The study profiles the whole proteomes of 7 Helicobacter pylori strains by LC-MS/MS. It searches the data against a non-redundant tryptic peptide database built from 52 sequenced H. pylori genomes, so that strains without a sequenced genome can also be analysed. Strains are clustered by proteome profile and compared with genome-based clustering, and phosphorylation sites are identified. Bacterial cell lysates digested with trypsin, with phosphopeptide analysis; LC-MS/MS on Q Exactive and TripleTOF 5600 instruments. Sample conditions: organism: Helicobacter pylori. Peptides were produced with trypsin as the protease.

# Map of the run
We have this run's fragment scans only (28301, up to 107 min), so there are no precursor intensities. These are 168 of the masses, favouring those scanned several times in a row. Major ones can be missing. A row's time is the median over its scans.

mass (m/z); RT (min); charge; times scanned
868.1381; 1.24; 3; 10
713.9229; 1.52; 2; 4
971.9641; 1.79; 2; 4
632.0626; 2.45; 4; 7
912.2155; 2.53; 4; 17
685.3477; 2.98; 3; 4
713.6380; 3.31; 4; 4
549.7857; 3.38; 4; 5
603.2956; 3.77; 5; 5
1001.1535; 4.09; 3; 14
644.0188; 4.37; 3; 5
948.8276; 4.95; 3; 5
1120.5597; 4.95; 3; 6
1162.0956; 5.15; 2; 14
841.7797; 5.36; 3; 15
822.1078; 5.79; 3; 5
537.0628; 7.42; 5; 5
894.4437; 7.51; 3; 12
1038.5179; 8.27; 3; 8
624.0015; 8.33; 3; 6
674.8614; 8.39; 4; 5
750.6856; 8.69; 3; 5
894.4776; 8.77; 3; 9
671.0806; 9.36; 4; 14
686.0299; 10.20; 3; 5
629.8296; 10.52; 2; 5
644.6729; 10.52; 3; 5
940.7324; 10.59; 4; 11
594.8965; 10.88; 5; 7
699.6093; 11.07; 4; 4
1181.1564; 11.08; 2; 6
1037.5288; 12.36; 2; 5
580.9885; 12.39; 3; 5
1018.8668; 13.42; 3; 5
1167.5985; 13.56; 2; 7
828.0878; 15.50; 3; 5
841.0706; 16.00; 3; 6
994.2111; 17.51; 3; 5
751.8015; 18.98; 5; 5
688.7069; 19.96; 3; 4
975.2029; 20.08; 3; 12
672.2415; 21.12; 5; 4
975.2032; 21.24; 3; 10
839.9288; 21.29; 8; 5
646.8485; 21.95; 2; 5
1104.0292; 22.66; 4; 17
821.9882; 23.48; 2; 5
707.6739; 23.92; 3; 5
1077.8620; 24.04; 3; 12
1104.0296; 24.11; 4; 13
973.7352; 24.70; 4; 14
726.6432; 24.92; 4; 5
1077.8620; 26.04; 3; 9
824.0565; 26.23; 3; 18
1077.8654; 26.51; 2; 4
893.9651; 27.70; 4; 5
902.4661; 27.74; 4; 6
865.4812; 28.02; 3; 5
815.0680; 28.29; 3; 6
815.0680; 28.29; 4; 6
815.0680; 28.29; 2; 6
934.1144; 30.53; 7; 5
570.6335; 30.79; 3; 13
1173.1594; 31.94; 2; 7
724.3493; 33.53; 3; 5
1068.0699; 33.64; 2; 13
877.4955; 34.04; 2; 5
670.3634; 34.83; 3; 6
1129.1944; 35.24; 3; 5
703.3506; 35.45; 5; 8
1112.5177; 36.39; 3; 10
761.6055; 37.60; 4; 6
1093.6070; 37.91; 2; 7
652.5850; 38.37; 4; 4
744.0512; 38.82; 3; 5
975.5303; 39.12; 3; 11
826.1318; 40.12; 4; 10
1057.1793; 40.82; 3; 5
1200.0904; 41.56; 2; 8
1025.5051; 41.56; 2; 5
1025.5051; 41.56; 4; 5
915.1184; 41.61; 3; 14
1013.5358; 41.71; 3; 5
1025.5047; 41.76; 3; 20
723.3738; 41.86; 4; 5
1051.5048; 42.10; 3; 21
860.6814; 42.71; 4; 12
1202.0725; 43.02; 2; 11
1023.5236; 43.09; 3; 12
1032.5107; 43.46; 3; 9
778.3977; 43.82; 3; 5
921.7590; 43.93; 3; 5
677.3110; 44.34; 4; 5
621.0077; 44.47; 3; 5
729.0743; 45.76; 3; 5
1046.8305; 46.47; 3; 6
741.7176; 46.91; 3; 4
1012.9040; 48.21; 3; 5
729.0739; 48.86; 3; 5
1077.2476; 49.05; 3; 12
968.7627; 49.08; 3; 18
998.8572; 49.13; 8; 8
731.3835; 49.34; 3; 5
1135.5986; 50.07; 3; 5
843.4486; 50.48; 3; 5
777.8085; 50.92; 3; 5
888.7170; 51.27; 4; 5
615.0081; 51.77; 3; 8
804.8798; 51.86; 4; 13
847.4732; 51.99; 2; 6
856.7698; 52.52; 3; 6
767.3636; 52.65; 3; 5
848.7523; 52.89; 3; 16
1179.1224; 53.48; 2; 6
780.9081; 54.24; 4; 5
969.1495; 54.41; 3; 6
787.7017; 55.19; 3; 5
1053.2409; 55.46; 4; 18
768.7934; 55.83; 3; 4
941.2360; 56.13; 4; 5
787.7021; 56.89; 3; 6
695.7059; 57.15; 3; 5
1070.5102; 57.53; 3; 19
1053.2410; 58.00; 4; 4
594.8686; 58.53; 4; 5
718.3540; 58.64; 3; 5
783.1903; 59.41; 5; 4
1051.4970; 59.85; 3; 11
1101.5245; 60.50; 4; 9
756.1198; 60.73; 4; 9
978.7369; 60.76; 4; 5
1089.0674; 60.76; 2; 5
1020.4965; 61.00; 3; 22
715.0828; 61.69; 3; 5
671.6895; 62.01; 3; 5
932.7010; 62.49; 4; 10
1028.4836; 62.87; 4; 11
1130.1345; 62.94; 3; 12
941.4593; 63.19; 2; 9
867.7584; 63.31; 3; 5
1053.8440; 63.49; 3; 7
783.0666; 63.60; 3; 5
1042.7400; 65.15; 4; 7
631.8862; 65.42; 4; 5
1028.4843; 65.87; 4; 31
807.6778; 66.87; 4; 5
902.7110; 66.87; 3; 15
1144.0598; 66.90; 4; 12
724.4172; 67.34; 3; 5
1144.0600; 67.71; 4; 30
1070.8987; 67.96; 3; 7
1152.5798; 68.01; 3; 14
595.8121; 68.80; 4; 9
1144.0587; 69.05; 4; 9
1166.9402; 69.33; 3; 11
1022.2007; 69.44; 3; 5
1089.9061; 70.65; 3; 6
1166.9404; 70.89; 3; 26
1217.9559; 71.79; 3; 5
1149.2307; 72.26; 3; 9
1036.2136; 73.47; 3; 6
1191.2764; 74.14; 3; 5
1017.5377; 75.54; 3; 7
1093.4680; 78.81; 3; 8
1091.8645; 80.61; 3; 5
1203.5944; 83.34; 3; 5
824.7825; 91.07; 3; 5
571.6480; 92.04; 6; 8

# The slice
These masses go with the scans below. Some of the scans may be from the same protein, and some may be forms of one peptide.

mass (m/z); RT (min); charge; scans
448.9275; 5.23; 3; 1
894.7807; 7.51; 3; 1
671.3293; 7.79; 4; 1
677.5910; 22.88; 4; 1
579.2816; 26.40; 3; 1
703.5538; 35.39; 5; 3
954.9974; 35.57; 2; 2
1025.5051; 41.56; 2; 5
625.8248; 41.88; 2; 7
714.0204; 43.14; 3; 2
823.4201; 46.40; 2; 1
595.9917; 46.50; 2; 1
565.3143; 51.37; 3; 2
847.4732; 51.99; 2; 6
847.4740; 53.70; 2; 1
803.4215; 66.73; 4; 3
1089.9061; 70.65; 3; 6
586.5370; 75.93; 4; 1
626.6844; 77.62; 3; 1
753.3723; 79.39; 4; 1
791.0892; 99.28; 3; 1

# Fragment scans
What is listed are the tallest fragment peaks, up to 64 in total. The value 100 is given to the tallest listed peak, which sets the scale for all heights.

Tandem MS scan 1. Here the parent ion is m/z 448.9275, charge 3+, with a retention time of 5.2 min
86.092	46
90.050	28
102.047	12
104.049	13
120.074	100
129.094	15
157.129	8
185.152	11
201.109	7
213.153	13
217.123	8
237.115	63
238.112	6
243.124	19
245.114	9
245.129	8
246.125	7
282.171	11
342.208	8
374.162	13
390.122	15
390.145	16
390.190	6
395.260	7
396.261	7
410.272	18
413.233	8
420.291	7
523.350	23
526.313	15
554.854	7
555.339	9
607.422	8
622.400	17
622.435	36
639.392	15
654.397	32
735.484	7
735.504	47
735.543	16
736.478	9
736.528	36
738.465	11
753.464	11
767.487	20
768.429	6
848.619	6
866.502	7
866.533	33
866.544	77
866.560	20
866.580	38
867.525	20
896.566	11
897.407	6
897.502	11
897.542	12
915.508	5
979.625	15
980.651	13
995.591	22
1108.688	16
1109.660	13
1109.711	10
Peptide call: LVKPIALMIEFA
Match confidence: 0.90
Other possibilities: n/a
Source protein: Ppx/GppA family phosphatase (HG562_01655, A0AAE7P6Z5)
Ion assignments: {"b7": 735.50, "b6": 622.44, "b8": 866.56, "b10": 1108.69, "b9": 979.63, "b10^2": 554.85, "b4-H2O": 420.29}

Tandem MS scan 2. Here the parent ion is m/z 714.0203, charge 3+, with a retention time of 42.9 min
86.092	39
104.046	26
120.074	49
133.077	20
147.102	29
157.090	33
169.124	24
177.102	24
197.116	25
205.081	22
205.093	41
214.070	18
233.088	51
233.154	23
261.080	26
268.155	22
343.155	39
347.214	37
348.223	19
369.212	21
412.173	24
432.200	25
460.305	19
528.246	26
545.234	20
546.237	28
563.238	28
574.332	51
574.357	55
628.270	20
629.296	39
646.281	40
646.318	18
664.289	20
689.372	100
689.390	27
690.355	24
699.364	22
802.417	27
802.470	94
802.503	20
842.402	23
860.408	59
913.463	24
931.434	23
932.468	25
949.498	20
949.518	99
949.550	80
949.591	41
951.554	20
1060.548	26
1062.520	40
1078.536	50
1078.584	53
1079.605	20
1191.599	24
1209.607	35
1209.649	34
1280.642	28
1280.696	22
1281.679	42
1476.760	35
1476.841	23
Peptide call: TMSSGVTPVAMEFLDNLSIK
Match confidence: 0.99
Other possibilities: n/a
Source protein: a variant or close relative of Glycolate oxidase subunit GlcD (B0X64_07505, A0A4Y4XIH6)
Ion assignments: {"y7": 802.47, "y8": 949.55, "b9": 860.41, "y5": 574.36, "y9": 1078.58, "b7-H2O": 646.28, "y10": 1209.61, "y13": 1476.76, "b6": 563.24, "y11": 1280.64, "y6": 689.39, "internal-PVAME": 528.25, "y9-H2O": 1060.55, "y12^2": 690.36, "y10-H2O": 1191.60, "b10": 931.43, "b9-H2O": 842.40, "internal-TPVA": 369.21, "b7": 664.29, "b6-H2O": 545.23, "y4": 460.31}

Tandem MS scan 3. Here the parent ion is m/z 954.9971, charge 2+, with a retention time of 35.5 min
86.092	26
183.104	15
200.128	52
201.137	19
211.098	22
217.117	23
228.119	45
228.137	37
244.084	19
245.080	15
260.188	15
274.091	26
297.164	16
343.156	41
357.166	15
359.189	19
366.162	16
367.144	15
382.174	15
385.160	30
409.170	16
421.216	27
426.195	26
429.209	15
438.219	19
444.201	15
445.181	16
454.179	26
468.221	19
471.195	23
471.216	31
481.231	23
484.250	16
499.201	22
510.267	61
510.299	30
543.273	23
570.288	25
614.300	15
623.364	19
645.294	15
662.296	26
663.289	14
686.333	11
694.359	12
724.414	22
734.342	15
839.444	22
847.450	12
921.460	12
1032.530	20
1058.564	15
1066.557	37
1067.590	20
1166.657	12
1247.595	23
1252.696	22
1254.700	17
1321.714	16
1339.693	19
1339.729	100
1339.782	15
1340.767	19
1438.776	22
Peptide call: NLNEVSSVINDTISYLK
Match confidence: 0.99
Other possibilities: n/a
Source protein: SabA N-terminal extracellular adhesion domain-containing protein (BB413_02985, A0A2A6XEE9) (or a close relative)
Ion assignments: {"internal-NEV": 343.16, "b2": 228.14, "y9": 1066.56, "b4": 471.22, "y4": 510.30, "b5": 570.29, "y11": 1252.70, "y6": 724.41, "y7": 839.44, "y13": 1438.78, "y12": 1339.69, "y5": 623.36, "y12-H2O": 1321.71}

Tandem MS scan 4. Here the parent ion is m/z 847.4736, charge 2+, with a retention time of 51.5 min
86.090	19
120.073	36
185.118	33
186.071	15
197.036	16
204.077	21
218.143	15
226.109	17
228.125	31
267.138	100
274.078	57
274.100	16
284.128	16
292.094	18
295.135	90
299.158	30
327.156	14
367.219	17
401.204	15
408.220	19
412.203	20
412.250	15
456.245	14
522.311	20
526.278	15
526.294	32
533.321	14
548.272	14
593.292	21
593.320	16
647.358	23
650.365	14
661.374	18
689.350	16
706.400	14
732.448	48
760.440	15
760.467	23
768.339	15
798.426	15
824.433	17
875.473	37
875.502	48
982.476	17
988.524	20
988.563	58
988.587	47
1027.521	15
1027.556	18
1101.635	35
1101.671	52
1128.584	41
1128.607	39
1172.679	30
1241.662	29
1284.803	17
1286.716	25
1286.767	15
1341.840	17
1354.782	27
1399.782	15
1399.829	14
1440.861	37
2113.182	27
Peptide call: FFLNALLDLNTTLAK
Match confidence: 0.99
Other possibilities: n/a
Source protein: a variant or close relative of Phosphate acetyltransferase (EGM89_07815, A0AB74KL00)
Ion assignments: {"y9": 988.56, "y8": 875.47, "y10": 1101.64, "y11": 1172.68, "y12": 1286.72, "y6": 647.36, "y7": 760.47, "b3": 408.22, "b6-NH3": 689.35, "b5": 593.32, "b6": 706.40, "y5": 533.32, "y13": 1399.83}

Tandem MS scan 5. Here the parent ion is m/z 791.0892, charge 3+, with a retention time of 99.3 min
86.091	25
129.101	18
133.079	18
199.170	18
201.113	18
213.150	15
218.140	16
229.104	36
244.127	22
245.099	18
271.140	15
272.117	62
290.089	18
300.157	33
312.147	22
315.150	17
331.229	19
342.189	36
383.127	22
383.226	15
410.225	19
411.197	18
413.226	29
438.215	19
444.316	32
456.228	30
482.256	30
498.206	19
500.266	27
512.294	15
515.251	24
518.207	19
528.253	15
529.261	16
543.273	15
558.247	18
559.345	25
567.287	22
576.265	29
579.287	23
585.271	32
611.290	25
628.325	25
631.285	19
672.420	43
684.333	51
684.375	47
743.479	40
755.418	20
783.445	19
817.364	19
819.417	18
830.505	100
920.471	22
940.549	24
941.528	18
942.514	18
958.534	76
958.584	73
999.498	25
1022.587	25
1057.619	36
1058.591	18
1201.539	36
Peptide call: NGVLAEVVESSDLVQSAIDLIAK picked at isotope +1
Match confidence: 0.80
Other possibilities: N[Deamidated]GVLAEVVESSDLVQSAIDLIAK - 0.05
The extra dalton could be deamidation or an isotope peak.
Source protein: Aminopeptidase P family protein (HG562_02295, A0AAE7P767)
Ion assignments (top candidate): {"y8": 830.51, "y6": 672.42, "y7": 743.48, "y10": 1057.62, "internal-AEV": 300.16, "y4": 444.32, "y5": 559.35, "y9-H2O": 940.55, "b6-NH3": 567.29, "y3": 331.23, "y9-NH3": 941.53, "y1-H2O": 129.10, "b3": 271.14}

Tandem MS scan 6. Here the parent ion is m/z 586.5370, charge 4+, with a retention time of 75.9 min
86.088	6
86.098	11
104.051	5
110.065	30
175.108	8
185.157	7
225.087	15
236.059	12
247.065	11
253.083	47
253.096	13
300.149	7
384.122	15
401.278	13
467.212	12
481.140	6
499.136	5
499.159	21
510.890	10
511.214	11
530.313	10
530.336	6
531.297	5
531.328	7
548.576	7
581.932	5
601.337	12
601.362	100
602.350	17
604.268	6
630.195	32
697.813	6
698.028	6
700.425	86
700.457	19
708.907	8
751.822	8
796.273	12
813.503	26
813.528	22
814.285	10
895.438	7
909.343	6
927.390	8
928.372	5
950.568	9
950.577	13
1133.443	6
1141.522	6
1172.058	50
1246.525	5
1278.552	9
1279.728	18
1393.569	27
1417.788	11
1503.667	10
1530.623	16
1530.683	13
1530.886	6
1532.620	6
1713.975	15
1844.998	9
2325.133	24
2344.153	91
Peptide call: DHMDMPSLHSLEHLVAEIIR
Match confidence: 0.99
Other possibilities: n/a
Source protein: S-ribosylhomocysteine lyase (luxS, O24931)
Ion assignments: {"y5": 601.36, "y6": 700.43, "b5": 630.20, "b12": 1393.57, "y7": 813.53, "b4": 499.16, "y11": 1279.73, "b13": 1530.62, "y15": 1713.98, "b2": 253.10, "y8": 950.58, "b7-H2O": 796.27, "Imm-L/I": 86.10, "b7": 814.29, "b13^3": 510.89, "y16": 1845.00, "y12^2": 708.91, "b14^3": 548.58, "b8-H2O": 909.34, "y4": 530.34, "b10-H2O": 1133.44, "Imm-M": 104.05, "b11-H2O": 1246.53}

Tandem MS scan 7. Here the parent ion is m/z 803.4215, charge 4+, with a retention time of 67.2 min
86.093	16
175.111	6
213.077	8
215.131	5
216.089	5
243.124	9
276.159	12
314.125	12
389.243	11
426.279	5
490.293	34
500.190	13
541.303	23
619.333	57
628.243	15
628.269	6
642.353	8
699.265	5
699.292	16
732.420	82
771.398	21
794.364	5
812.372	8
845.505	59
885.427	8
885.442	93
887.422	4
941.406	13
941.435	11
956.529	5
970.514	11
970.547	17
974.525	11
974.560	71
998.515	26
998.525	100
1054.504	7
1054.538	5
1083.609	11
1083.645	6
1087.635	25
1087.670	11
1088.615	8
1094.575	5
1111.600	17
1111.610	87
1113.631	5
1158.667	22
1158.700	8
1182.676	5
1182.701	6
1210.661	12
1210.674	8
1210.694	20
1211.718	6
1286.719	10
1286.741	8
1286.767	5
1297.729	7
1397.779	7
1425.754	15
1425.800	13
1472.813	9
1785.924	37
Peptide call: RLGVDTENLLVSQPDTGEQALEILETITR
Match confidence: 0.99
Other possibilities: n/a
Source protein: Protein RecA (recA, P42445)
Ion assignments: {"b9": 998.53, "b8": 885.44, "b10": 1111.61, "y6": 732.42, "y8": 974.56, "y7": 845.51, "y5": 619.33, "y16": 1785.92, "y4": 490.29, "y9": 1087.64, "b5": 541.30, "y10": 1158.67, "b7": 771.40, "b13": 1425.75, "a10": 1083.61, "y13": 1472.81, "y11": 1286.74, "b11": 1210.67, "b6": 642.35, "b12": 1297.73, "y12-H2O": 1397.78, "y8-H2O": 956.53, "a11": 1182.68, "b4": 426.28, "b10-NH3": 1094.58}

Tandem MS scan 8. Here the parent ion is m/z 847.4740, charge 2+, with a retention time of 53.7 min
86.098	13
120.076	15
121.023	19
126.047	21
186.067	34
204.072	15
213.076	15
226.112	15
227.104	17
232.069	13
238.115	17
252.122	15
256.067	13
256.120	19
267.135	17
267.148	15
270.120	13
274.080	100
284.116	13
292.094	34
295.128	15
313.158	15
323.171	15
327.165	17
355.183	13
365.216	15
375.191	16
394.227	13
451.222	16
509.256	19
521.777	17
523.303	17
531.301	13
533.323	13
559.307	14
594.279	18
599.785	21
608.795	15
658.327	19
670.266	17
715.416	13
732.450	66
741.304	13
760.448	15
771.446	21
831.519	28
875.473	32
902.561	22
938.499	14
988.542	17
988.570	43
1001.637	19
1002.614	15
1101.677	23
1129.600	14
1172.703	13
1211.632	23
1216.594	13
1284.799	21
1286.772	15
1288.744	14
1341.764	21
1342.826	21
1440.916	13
Peptide call: FFLNALLDLNTTLAK
Match confidence: 0.90
Other possibilities: n/a
Source protein: a variant or close relative of Phosphate acetyltransferase (EGM89_07815, A0AB74KL00)
Ion assignments: {"y8": 875.47, "y7": 760.45, "a2": 267.15, "Imm-L/I": 86.10, "y5": 533.32}

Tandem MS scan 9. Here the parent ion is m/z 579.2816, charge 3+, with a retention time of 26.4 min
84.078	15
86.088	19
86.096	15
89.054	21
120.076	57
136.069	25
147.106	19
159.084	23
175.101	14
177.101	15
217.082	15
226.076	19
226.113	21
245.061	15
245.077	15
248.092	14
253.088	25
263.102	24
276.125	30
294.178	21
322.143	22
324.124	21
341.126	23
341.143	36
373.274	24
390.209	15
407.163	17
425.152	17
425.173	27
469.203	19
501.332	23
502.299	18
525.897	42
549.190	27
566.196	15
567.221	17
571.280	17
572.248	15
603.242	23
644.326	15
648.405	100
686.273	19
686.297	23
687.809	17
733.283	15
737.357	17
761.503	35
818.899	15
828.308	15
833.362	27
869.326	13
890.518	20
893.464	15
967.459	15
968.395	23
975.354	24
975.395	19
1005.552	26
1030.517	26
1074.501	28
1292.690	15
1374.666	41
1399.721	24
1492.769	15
Peptide call: ENPQDFDELFQILK
Match confidence: 0.99
Other possibilities: n/a
Source protein: Uncharacterized protein (HG562_03295, A0AAE7P6L3)
Ion assignments: {"y5": 648.41, "b3": 341.14, "y6": 761.50, "y8": 1005.55, "b8": 975.35, "y3": 373.27, "y4": 501.33, "b3-NH3": 324.12, "y7": 890.52, "b4": 469.20, "internal-LFQI": 502.30, "Imm-L/I": 86.10, "b7-H2O": 828.31, "y12": 1492.77}

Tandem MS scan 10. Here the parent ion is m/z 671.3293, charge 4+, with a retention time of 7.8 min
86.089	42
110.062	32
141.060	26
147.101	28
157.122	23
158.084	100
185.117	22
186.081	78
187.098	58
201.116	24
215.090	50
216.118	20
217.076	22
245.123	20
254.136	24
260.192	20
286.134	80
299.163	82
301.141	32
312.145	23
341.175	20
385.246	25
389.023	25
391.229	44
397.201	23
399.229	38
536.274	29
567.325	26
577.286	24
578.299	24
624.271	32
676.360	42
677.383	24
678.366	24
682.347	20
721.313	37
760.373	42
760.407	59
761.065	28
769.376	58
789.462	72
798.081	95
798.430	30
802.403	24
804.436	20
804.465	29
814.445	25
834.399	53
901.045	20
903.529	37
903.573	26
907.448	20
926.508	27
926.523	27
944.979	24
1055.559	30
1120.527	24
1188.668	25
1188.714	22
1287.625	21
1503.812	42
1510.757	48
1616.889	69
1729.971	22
Peptide call: NALSDGENMLKPDELEHLVADMLK
Match confidence: 0.60
Other possibilities: n/a
Source protein: a variant or close relative of 2-dehydro-3-deoxyphosphooctonate aldolase (kdsA, A0ABD7CB21), if the peptide is right
Ion assignments: {"y7": 789.46, "y3": 391.23, "y6": 676.36, "y9": 1055.56, "y8": 926.51, "y4-NH3^2": 245.12, "y2": 260.19}

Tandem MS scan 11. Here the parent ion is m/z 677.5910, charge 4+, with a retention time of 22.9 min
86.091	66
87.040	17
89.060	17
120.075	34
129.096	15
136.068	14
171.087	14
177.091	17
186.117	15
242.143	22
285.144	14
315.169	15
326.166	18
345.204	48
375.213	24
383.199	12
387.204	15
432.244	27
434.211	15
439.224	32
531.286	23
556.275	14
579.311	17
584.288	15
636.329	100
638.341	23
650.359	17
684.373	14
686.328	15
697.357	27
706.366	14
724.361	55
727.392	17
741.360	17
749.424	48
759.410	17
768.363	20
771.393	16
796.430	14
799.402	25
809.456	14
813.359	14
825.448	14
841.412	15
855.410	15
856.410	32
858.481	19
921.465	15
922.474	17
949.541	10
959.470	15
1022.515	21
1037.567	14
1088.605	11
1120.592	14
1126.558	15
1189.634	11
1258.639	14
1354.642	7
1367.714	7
Peptide call: SPTPPPFMTSTLQQSASSLLGFSPTK
Match confidence: 0.90
Other possibilities: n/a
Source protein: DNA topoisomerase 1 (topA, P55991)
Ion assignments: {"y6": 636.33, "b7": 724.36, "y7": 749.42, "y4": 432.24, "y7^2": 375.21, "y5": 579.31, "b8": 855.41, "b7-H2O": 706.37, "b4": 383.20, "y9": 949.54}

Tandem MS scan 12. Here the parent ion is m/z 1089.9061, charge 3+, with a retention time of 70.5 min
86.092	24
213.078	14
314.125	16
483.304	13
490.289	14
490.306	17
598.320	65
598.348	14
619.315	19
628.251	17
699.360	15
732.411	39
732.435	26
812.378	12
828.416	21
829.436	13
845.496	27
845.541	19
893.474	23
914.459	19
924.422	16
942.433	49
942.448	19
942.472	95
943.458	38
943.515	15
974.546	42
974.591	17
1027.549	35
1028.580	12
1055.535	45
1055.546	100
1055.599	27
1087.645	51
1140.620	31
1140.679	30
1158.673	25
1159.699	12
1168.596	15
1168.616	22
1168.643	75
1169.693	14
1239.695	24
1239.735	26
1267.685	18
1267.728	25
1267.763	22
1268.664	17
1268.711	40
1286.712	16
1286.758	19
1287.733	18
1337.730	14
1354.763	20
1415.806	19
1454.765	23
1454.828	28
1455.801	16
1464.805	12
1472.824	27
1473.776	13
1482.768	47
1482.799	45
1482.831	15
Peptide call: [Carbamidomethyl]-RLGVDTENLLVSQPDTGEQALEILETITR
Match confidence: 0.25
Other possibilities: RLGVD[Carbamidomethyl]TENLLVSQPDTGEQALEILETITR - 0.05; RLGVDTE[Carbamidomethyl]NLLVSQPDTGEQALEILETITR - 0.05
The doubt is over which residue is modified.
Source protein: Protein RecA (recA, P42445), if the peptide is right
Ion assignments (top candidate): {"b9": 1055.55, "b8": 942.47, "b10": 1168.64, "b5": 598.32, "y9": 1087.65, "b19^2": 1055.54, "b13": 1482.80, "y8": 974.55, "y11-H2O": 1268.71, "y10-H2O": 1140.68, "y7": 845.50, "y13": 1472.82, "y6": 732.44, "y10": 1158.67, "y13-H2O": 1454.77, "y16^2": 893.47, "b7": 828.42, "b12": 1354.76, "y12": 1415.81, "b11": 1267.69, "b23^2": 1268.66, "y4": 490.31, "y11": 1286.71, "y13-NH3": 1455.80, "b12-NH3": 1337.73, "b4": 483.30, "b13-H2O": 1464.81}

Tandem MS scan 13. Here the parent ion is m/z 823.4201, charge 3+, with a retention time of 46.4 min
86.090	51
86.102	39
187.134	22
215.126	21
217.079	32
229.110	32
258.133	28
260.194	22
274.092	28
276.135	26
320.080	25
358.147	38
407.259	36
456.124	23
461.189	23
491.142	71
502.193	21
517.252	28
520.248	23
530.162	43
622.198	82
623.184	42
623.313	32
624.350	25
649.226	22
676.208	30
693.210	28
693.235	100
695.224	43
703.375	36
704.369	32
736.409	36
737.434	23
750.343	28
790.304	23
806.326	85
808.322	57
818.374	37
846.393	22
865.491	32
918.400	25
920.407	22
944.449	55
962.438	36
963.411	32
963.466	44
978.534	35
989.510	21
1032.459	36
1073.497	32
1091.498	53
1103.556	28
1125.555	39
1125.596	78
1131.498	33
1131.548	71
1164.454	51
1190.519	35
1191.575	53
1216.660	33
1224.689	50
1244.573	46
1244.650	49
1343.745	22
Peptide call: GELTDTSRDGVLVFNQISEFLK
Match confidence: 0.45
Other possibilities: GEITDTSRDGVLVFNQISEFLK - 0.45
Mass alone cannot separate the I and L versions.
Source protein: site-specific DNA-methyltransferase (adenine-specific) (BB406_00170, A0AAE5P0I7)
Ion assignments (top candidate): {"y9": 1125.60, "b11": 1131.55, "b10": 1032.46, "y3": 407.26, "y6": 736.41, "y8": 978.53, "y2": 260.19}

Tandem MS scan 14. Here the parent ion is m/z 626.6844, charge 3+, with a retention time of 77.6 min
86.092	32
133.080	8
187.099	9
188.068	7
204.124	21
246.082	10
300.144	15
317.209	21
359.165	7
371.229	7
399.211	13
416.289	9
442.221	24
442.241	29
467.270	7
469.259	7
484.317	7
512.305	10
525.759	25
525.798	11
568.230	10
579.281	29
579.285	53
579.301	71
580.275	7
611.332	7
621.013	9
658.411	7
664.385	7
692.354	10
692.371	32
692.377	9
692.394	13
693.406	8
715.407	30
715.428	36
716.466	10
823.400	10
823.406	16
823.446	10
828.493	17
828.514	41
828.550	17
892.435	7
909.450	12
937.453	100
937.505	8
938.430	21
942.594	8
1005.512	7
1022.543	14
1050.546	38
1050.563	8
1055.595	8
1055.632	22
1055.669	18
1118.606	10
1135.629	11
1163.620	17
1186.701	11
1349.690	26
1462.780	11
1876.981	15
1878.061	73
Peptide call: [Carbamidomethyl]-RLDHLMNLIGELVLGK
Match confidence: 0.70
Other possibilities: n/a
Source protein: histidine kinase (F7218_05885, A0A7K1P1L9), if the peptide is right
Ion assignments: {"b7": 937.45, "p": 1878.06, "b4": 579.30, "y8": 828.51, "b8": 1050.55, "y7": 715.43, "b3": 442.24, "b11": 1349.69, "y10": 1055.63, "b9": 1163.62, "b6": 823.41, "b12": 1462.78, "y11": 1186.70, "a9": 1135.63, "p-NH3^3": 621.01, "b5": 692.38, "y4": 416.29, "y6": 658.41, "a5": 664.39}

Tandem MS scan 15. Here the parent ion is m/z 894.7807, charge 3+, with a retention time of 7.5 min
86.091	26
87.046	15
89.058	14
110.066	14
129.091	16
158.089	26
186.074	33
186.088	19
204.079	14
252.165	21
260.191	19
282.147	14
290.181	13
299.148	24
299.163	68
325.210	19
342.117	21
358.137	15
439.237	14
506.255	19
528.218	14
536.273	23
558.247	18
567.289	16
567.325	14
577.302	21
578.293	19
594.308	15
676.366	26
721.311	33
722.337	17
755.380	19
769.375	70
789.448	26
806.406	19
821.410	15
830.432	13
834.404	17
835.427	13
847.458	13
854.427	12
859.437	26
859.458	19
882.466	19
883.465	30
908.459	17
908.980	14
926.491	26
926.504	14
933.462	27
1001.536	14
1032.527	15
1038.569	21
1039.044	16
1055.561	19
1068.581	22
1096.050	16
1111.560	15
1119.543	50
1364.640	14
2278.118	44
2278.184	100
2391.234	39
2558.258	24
Peptide call: NALSDGENMLKPDELEHLVADMLK
Match confidence: 0.90
Other possibilities: n/a
Source protein: a variant or close relative of 2-dehydro-3-deoxyphosphooctonate aldolase (kdsA, A0ABD7CB21)
Ion assignments: {"y7": 789.45, "a2": 158.09, "y6": 676.37, "y5": 577.30, "y9": 1055.56, "b2": 186.09, "y2": 260.19, "y4": 506.26, "y13^2": 755.38, "b6": 558.25, "b3-NH3": 282.15, "y8": 926.50}

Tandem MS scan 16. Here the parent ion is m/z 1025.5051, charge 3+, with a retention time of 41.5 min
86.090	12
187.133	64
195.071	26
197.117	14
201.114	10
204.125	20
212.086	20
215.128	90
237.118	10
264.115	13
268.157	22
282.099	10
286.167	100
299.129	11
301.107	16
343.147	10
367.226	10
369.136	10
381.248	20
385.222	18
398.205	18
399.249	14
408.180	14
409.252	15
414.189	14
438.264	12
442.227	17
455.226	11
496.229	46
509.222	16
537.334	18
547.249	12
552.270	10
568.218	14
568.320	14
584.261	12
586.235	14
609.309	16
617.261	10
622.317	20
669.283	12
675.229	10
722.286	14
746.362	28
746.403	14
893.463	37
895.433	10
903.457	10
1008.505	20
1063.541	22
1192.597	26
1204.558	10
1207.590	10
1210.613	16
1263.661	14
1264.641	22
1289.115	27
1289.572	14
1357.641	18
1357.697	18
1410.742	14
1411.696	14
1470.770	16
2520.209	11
Peptide call: not identified

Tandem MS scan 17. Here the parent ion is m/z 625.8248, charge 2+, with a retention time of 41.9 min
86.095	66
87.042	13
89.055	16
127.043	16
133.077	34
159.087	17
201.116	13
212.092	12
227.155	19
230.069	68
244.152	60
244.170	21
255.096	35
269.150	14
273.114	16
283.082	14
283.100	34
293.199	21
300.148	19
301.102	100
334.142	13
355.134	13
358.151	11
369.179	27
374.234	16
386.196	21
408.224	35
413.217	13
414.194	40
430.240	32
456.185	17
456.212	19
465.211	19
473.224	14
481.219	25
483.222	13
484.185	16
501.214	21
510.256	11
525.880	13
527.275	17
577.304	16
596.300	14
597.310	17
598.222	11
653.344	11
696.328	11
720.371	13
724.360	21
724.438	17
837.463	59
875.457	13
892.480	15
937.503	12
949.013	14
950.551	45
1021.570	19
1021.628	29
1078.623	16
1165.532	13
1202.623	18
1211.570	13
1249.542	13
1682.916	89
Peptide call: no peptide assigned

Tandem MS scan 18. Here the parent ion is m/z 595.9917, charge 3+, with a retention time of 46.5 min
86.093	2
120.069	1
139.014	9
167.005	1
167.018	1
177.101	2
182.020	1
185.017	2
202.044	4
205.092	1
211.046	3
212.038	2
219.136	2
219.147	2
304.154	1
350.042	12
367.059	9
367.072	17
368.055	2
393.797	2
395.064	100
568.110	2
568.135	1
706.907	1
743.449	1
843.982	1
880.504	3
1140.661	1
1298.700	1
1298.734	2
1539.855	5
Peptide call: VFGAIASFLHQVVELR
Match confidence: 0.90
Other possibilities: n/a
Source protein: NADH:ubiquinone oxidoreductase subunit L (AA973_05765, A0A1A9HC45)
Ion assignments: {"y14": 1539.86, "y7": 880.50, "a2": 219.15, "y11": 1298.73, "y15^2": 843.98, "y9": 1140.66, "y6": 743.45}

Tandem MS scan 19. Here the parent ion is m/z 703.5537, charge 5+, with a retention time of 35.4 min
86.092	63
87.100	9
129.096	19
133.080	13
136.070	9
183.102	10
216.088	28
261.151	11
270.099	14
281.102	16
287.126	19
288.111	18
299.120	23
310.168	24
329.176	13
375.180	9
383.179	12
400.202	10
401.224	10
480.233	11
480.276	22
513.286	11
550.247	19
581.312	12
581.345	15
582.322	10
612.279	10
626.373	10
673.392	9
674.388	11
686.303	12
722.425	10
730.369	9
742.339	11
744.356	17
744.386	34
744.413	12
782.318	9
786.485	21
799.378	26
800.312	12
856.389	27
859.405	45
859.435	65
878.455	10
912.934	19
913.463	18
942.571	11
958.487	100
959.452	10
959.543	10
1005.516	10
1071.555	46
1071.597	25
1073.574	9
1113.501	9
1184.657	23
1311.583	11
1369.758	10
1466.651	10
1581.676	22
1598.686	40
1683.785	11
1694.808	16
Peptide call: none found

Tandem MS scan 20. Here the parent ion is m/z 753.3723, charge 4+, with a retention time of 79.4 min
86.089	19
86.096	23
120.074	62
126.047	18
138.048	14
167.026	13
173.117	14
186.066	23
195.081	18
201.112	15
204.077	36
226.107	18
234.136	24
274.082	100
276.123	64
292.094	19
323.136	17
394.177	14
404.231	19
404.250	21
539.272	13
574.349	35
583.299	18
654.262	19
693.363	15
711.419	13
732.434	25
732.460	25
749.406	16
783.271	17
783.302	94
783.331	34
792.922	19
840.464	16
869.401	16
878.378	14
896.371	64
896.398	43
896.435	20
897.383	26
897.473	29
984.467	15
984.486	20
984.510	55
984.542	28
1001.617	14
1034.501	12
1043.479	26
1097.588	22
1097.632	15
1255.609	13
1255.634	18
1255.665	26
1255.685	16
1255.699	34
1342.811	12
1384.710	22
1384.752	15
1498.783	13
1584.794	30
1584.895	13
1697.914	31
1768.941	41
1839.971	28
Peptide call: GHQAMEEIFQAAISLEGTLSGEHGIGLSK
Match confidence: 0.99
Other possibilities: n/a
Source protein: Glycolate oxidase subunit GlcD (B0X64_07505, A0A4Y4XIH6)
Ion assignments: {"b7": 783.30, "y10": 984.51, "b8": 896.40, "y18": 1768.94, "y6": 574.35, "y17": 1697.91, "y16": 1584.79, "y9": 897.47, "y19": 1839.97, "b9": 1043.48, "y13": 1255.67, "Imm-L/I": 86.10, "y14": 1384.71, "y11": 1097.59, "y4": 404.25, "b6": 654.26, "y16^2": 792.92, "y15^2": 749.41, "y8": 840.46, "b16-H2O^2": 869.40, "b4": 394.18, "b8-H2O": 878.38, "y7": 711.42}

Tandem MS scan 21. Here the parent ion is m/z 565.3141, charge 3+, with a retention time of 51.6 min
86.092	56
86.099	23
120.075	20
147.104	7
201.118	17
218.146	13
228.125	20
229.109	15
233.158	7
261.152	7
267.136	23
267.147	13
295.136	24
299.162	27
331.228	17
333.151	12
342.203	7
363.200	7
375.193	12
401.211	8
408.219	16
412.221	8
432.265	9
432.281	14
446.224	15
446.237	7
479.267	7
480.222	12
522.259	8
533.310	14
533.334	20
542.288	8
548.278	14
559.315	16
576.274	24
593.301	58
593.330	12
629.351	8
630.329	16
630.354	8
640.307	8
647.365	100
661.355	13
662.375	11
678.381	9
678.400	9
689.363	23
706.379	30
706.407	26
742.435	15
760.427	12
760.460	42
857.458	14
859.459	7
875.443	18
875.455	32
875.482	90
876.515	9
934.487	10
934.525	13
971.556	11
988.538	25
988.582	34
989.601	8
Same neutral mass as scan 4, in a different charge state and at about the same time. The peaks in common include that scan's b3, y5, y6, y7, y8 and y9.
Peptide call: FFLNALLDLNTTLAK
Match confidence: 0.99
Other possibilities: n/a
Source protein: a variant or close relative of Phosphate acetyltransferase (EGM89_07815, A0AB74KL00)
Ion assignments: {"y6": 647.37, "y8": 875.48, "b5": 593.30, "y7": 760.46, "y9": 988.58, "b6": 706.38, "b5-NH3": 576.27, "b2": 295.14, "Imm-L/I": 86.10, "b6-NH3": 689.36, "y5": 533.33, "y2-NH3": 201.12, "y3": 331.23, "p-H2O^3": 559.32, "b3": 408.22, "y7-H2O": 742.44, "y4": 432.28, "y8-H2O": 857.46, "a2": 267.15, "y2": 218.15, "y9-NH3": 971.56, "b8": 934.49, "y6-NH3": 630.35, "b4": 522.26, "y6-H2O": 629.35, "internal-FLNA": 446.24}

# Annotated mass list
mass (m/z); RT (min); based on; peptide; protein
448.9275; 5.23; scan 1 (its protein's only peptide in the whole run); LVKPIALMIEFA; Ppx/GppA family phosphatase (A0AAE7P6Z5) (rests on one peptide)
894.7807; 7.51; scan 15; NALSDGENMLKPDELEHLVADMLK; a variant or close relative of kdsA
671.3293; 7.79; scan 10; NALSDGENMLKPDELEHLVADMLK (uncertain); a variant or close relative of kdsA, if the peptide is right
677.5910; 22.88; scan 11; SPTPPPFMTSTLQQSASSLLGFSPTK; topA
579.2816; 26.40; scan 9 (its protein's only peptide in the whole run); ENPQDFDELFQILK; Uncharacterized protein (A0AAE7P6L3) (rests on one peptide)
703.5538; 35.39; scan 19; unlabelled; -
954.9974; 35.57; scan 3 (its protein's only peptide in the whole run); NLNEVSSVINDTISYLK; SabA N-terminal extracellular adhesion domain-containing protein (A0A2A6XEE9) (or a close relative) (rests on one peptide)
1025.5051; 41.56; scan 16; unlabelled; -
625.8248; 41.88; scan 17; unlabelled; -
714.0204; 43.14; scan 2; TMSSGVTPVAMEFLDNLSIK; a variant or close relative of Glycolate oxidase subunit GlcD (A0A4Y4XIH6)
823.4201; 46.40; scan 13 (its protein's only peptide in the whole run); GELTDTSRDGVLVFNQISEFLK (I or L uncertain); site-specific DNA-methyltransferase (adenine-specific) (A0AAE5P0I7) (rests on one peptide)
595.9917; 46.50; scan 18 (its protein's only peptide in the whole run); VFGAIASFLHQVVELR; NADH:ubiquinone oxidoreductase subunit L (A0A1A9HC45) (rests on one peptide)
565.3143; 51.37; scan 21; FFLNALLDLNTTLAK; a variant or close relative of Phosphate acetyltransferase (A0AB74KL00)
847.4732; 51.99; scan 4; FFLNALLDLNTTLAK; a variant or close relative of Phosphate acetyltransferase (A0AB74KL00)
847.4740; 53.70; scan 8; FFLNALLDLNTTLAK; a variant or close relative of Phosphate acetyltransferase (A0AB74KL00)
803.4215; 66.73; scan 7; RLGVDTENLLVSQPDTGEQALEILETITR; recA
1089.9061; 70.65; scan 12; [Carbamidomethyl]-RLGVDTENLLVSQPDTGEQALEILETITR (only a guess); recA, if the peptide is right
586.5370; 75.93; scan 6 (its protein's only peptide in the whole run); DHMDMPSLHSLEHLVAEIIR; luxS (rests on one peptide)
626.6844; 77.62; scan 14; [Carbamidomethyl]-RLDHLMNLIGELVLGK (uncertain); histidine kinase (A0A7K1P1L9), if the peptide is right
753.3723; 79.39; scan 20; GHQAMEEIFQAAISLEGTLSGEHGIGLSK; Glycolate oxidase subunit GlcD (A0A4Y4XIH6)
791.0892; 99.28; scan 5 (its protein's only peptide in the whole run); NGVLAEVVESSDLVQSAIDLIAK picked at isotope +1 (uncertain); Aminopeptidase P family protein (A0AAE7P767) (rests on one peptide)

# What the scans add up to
- Scans 2 and 20: 2 peptides of Glycolate oxidase subunit GlcD (B0X64_07505, A0A4Y4XIH6) or of its close relatives.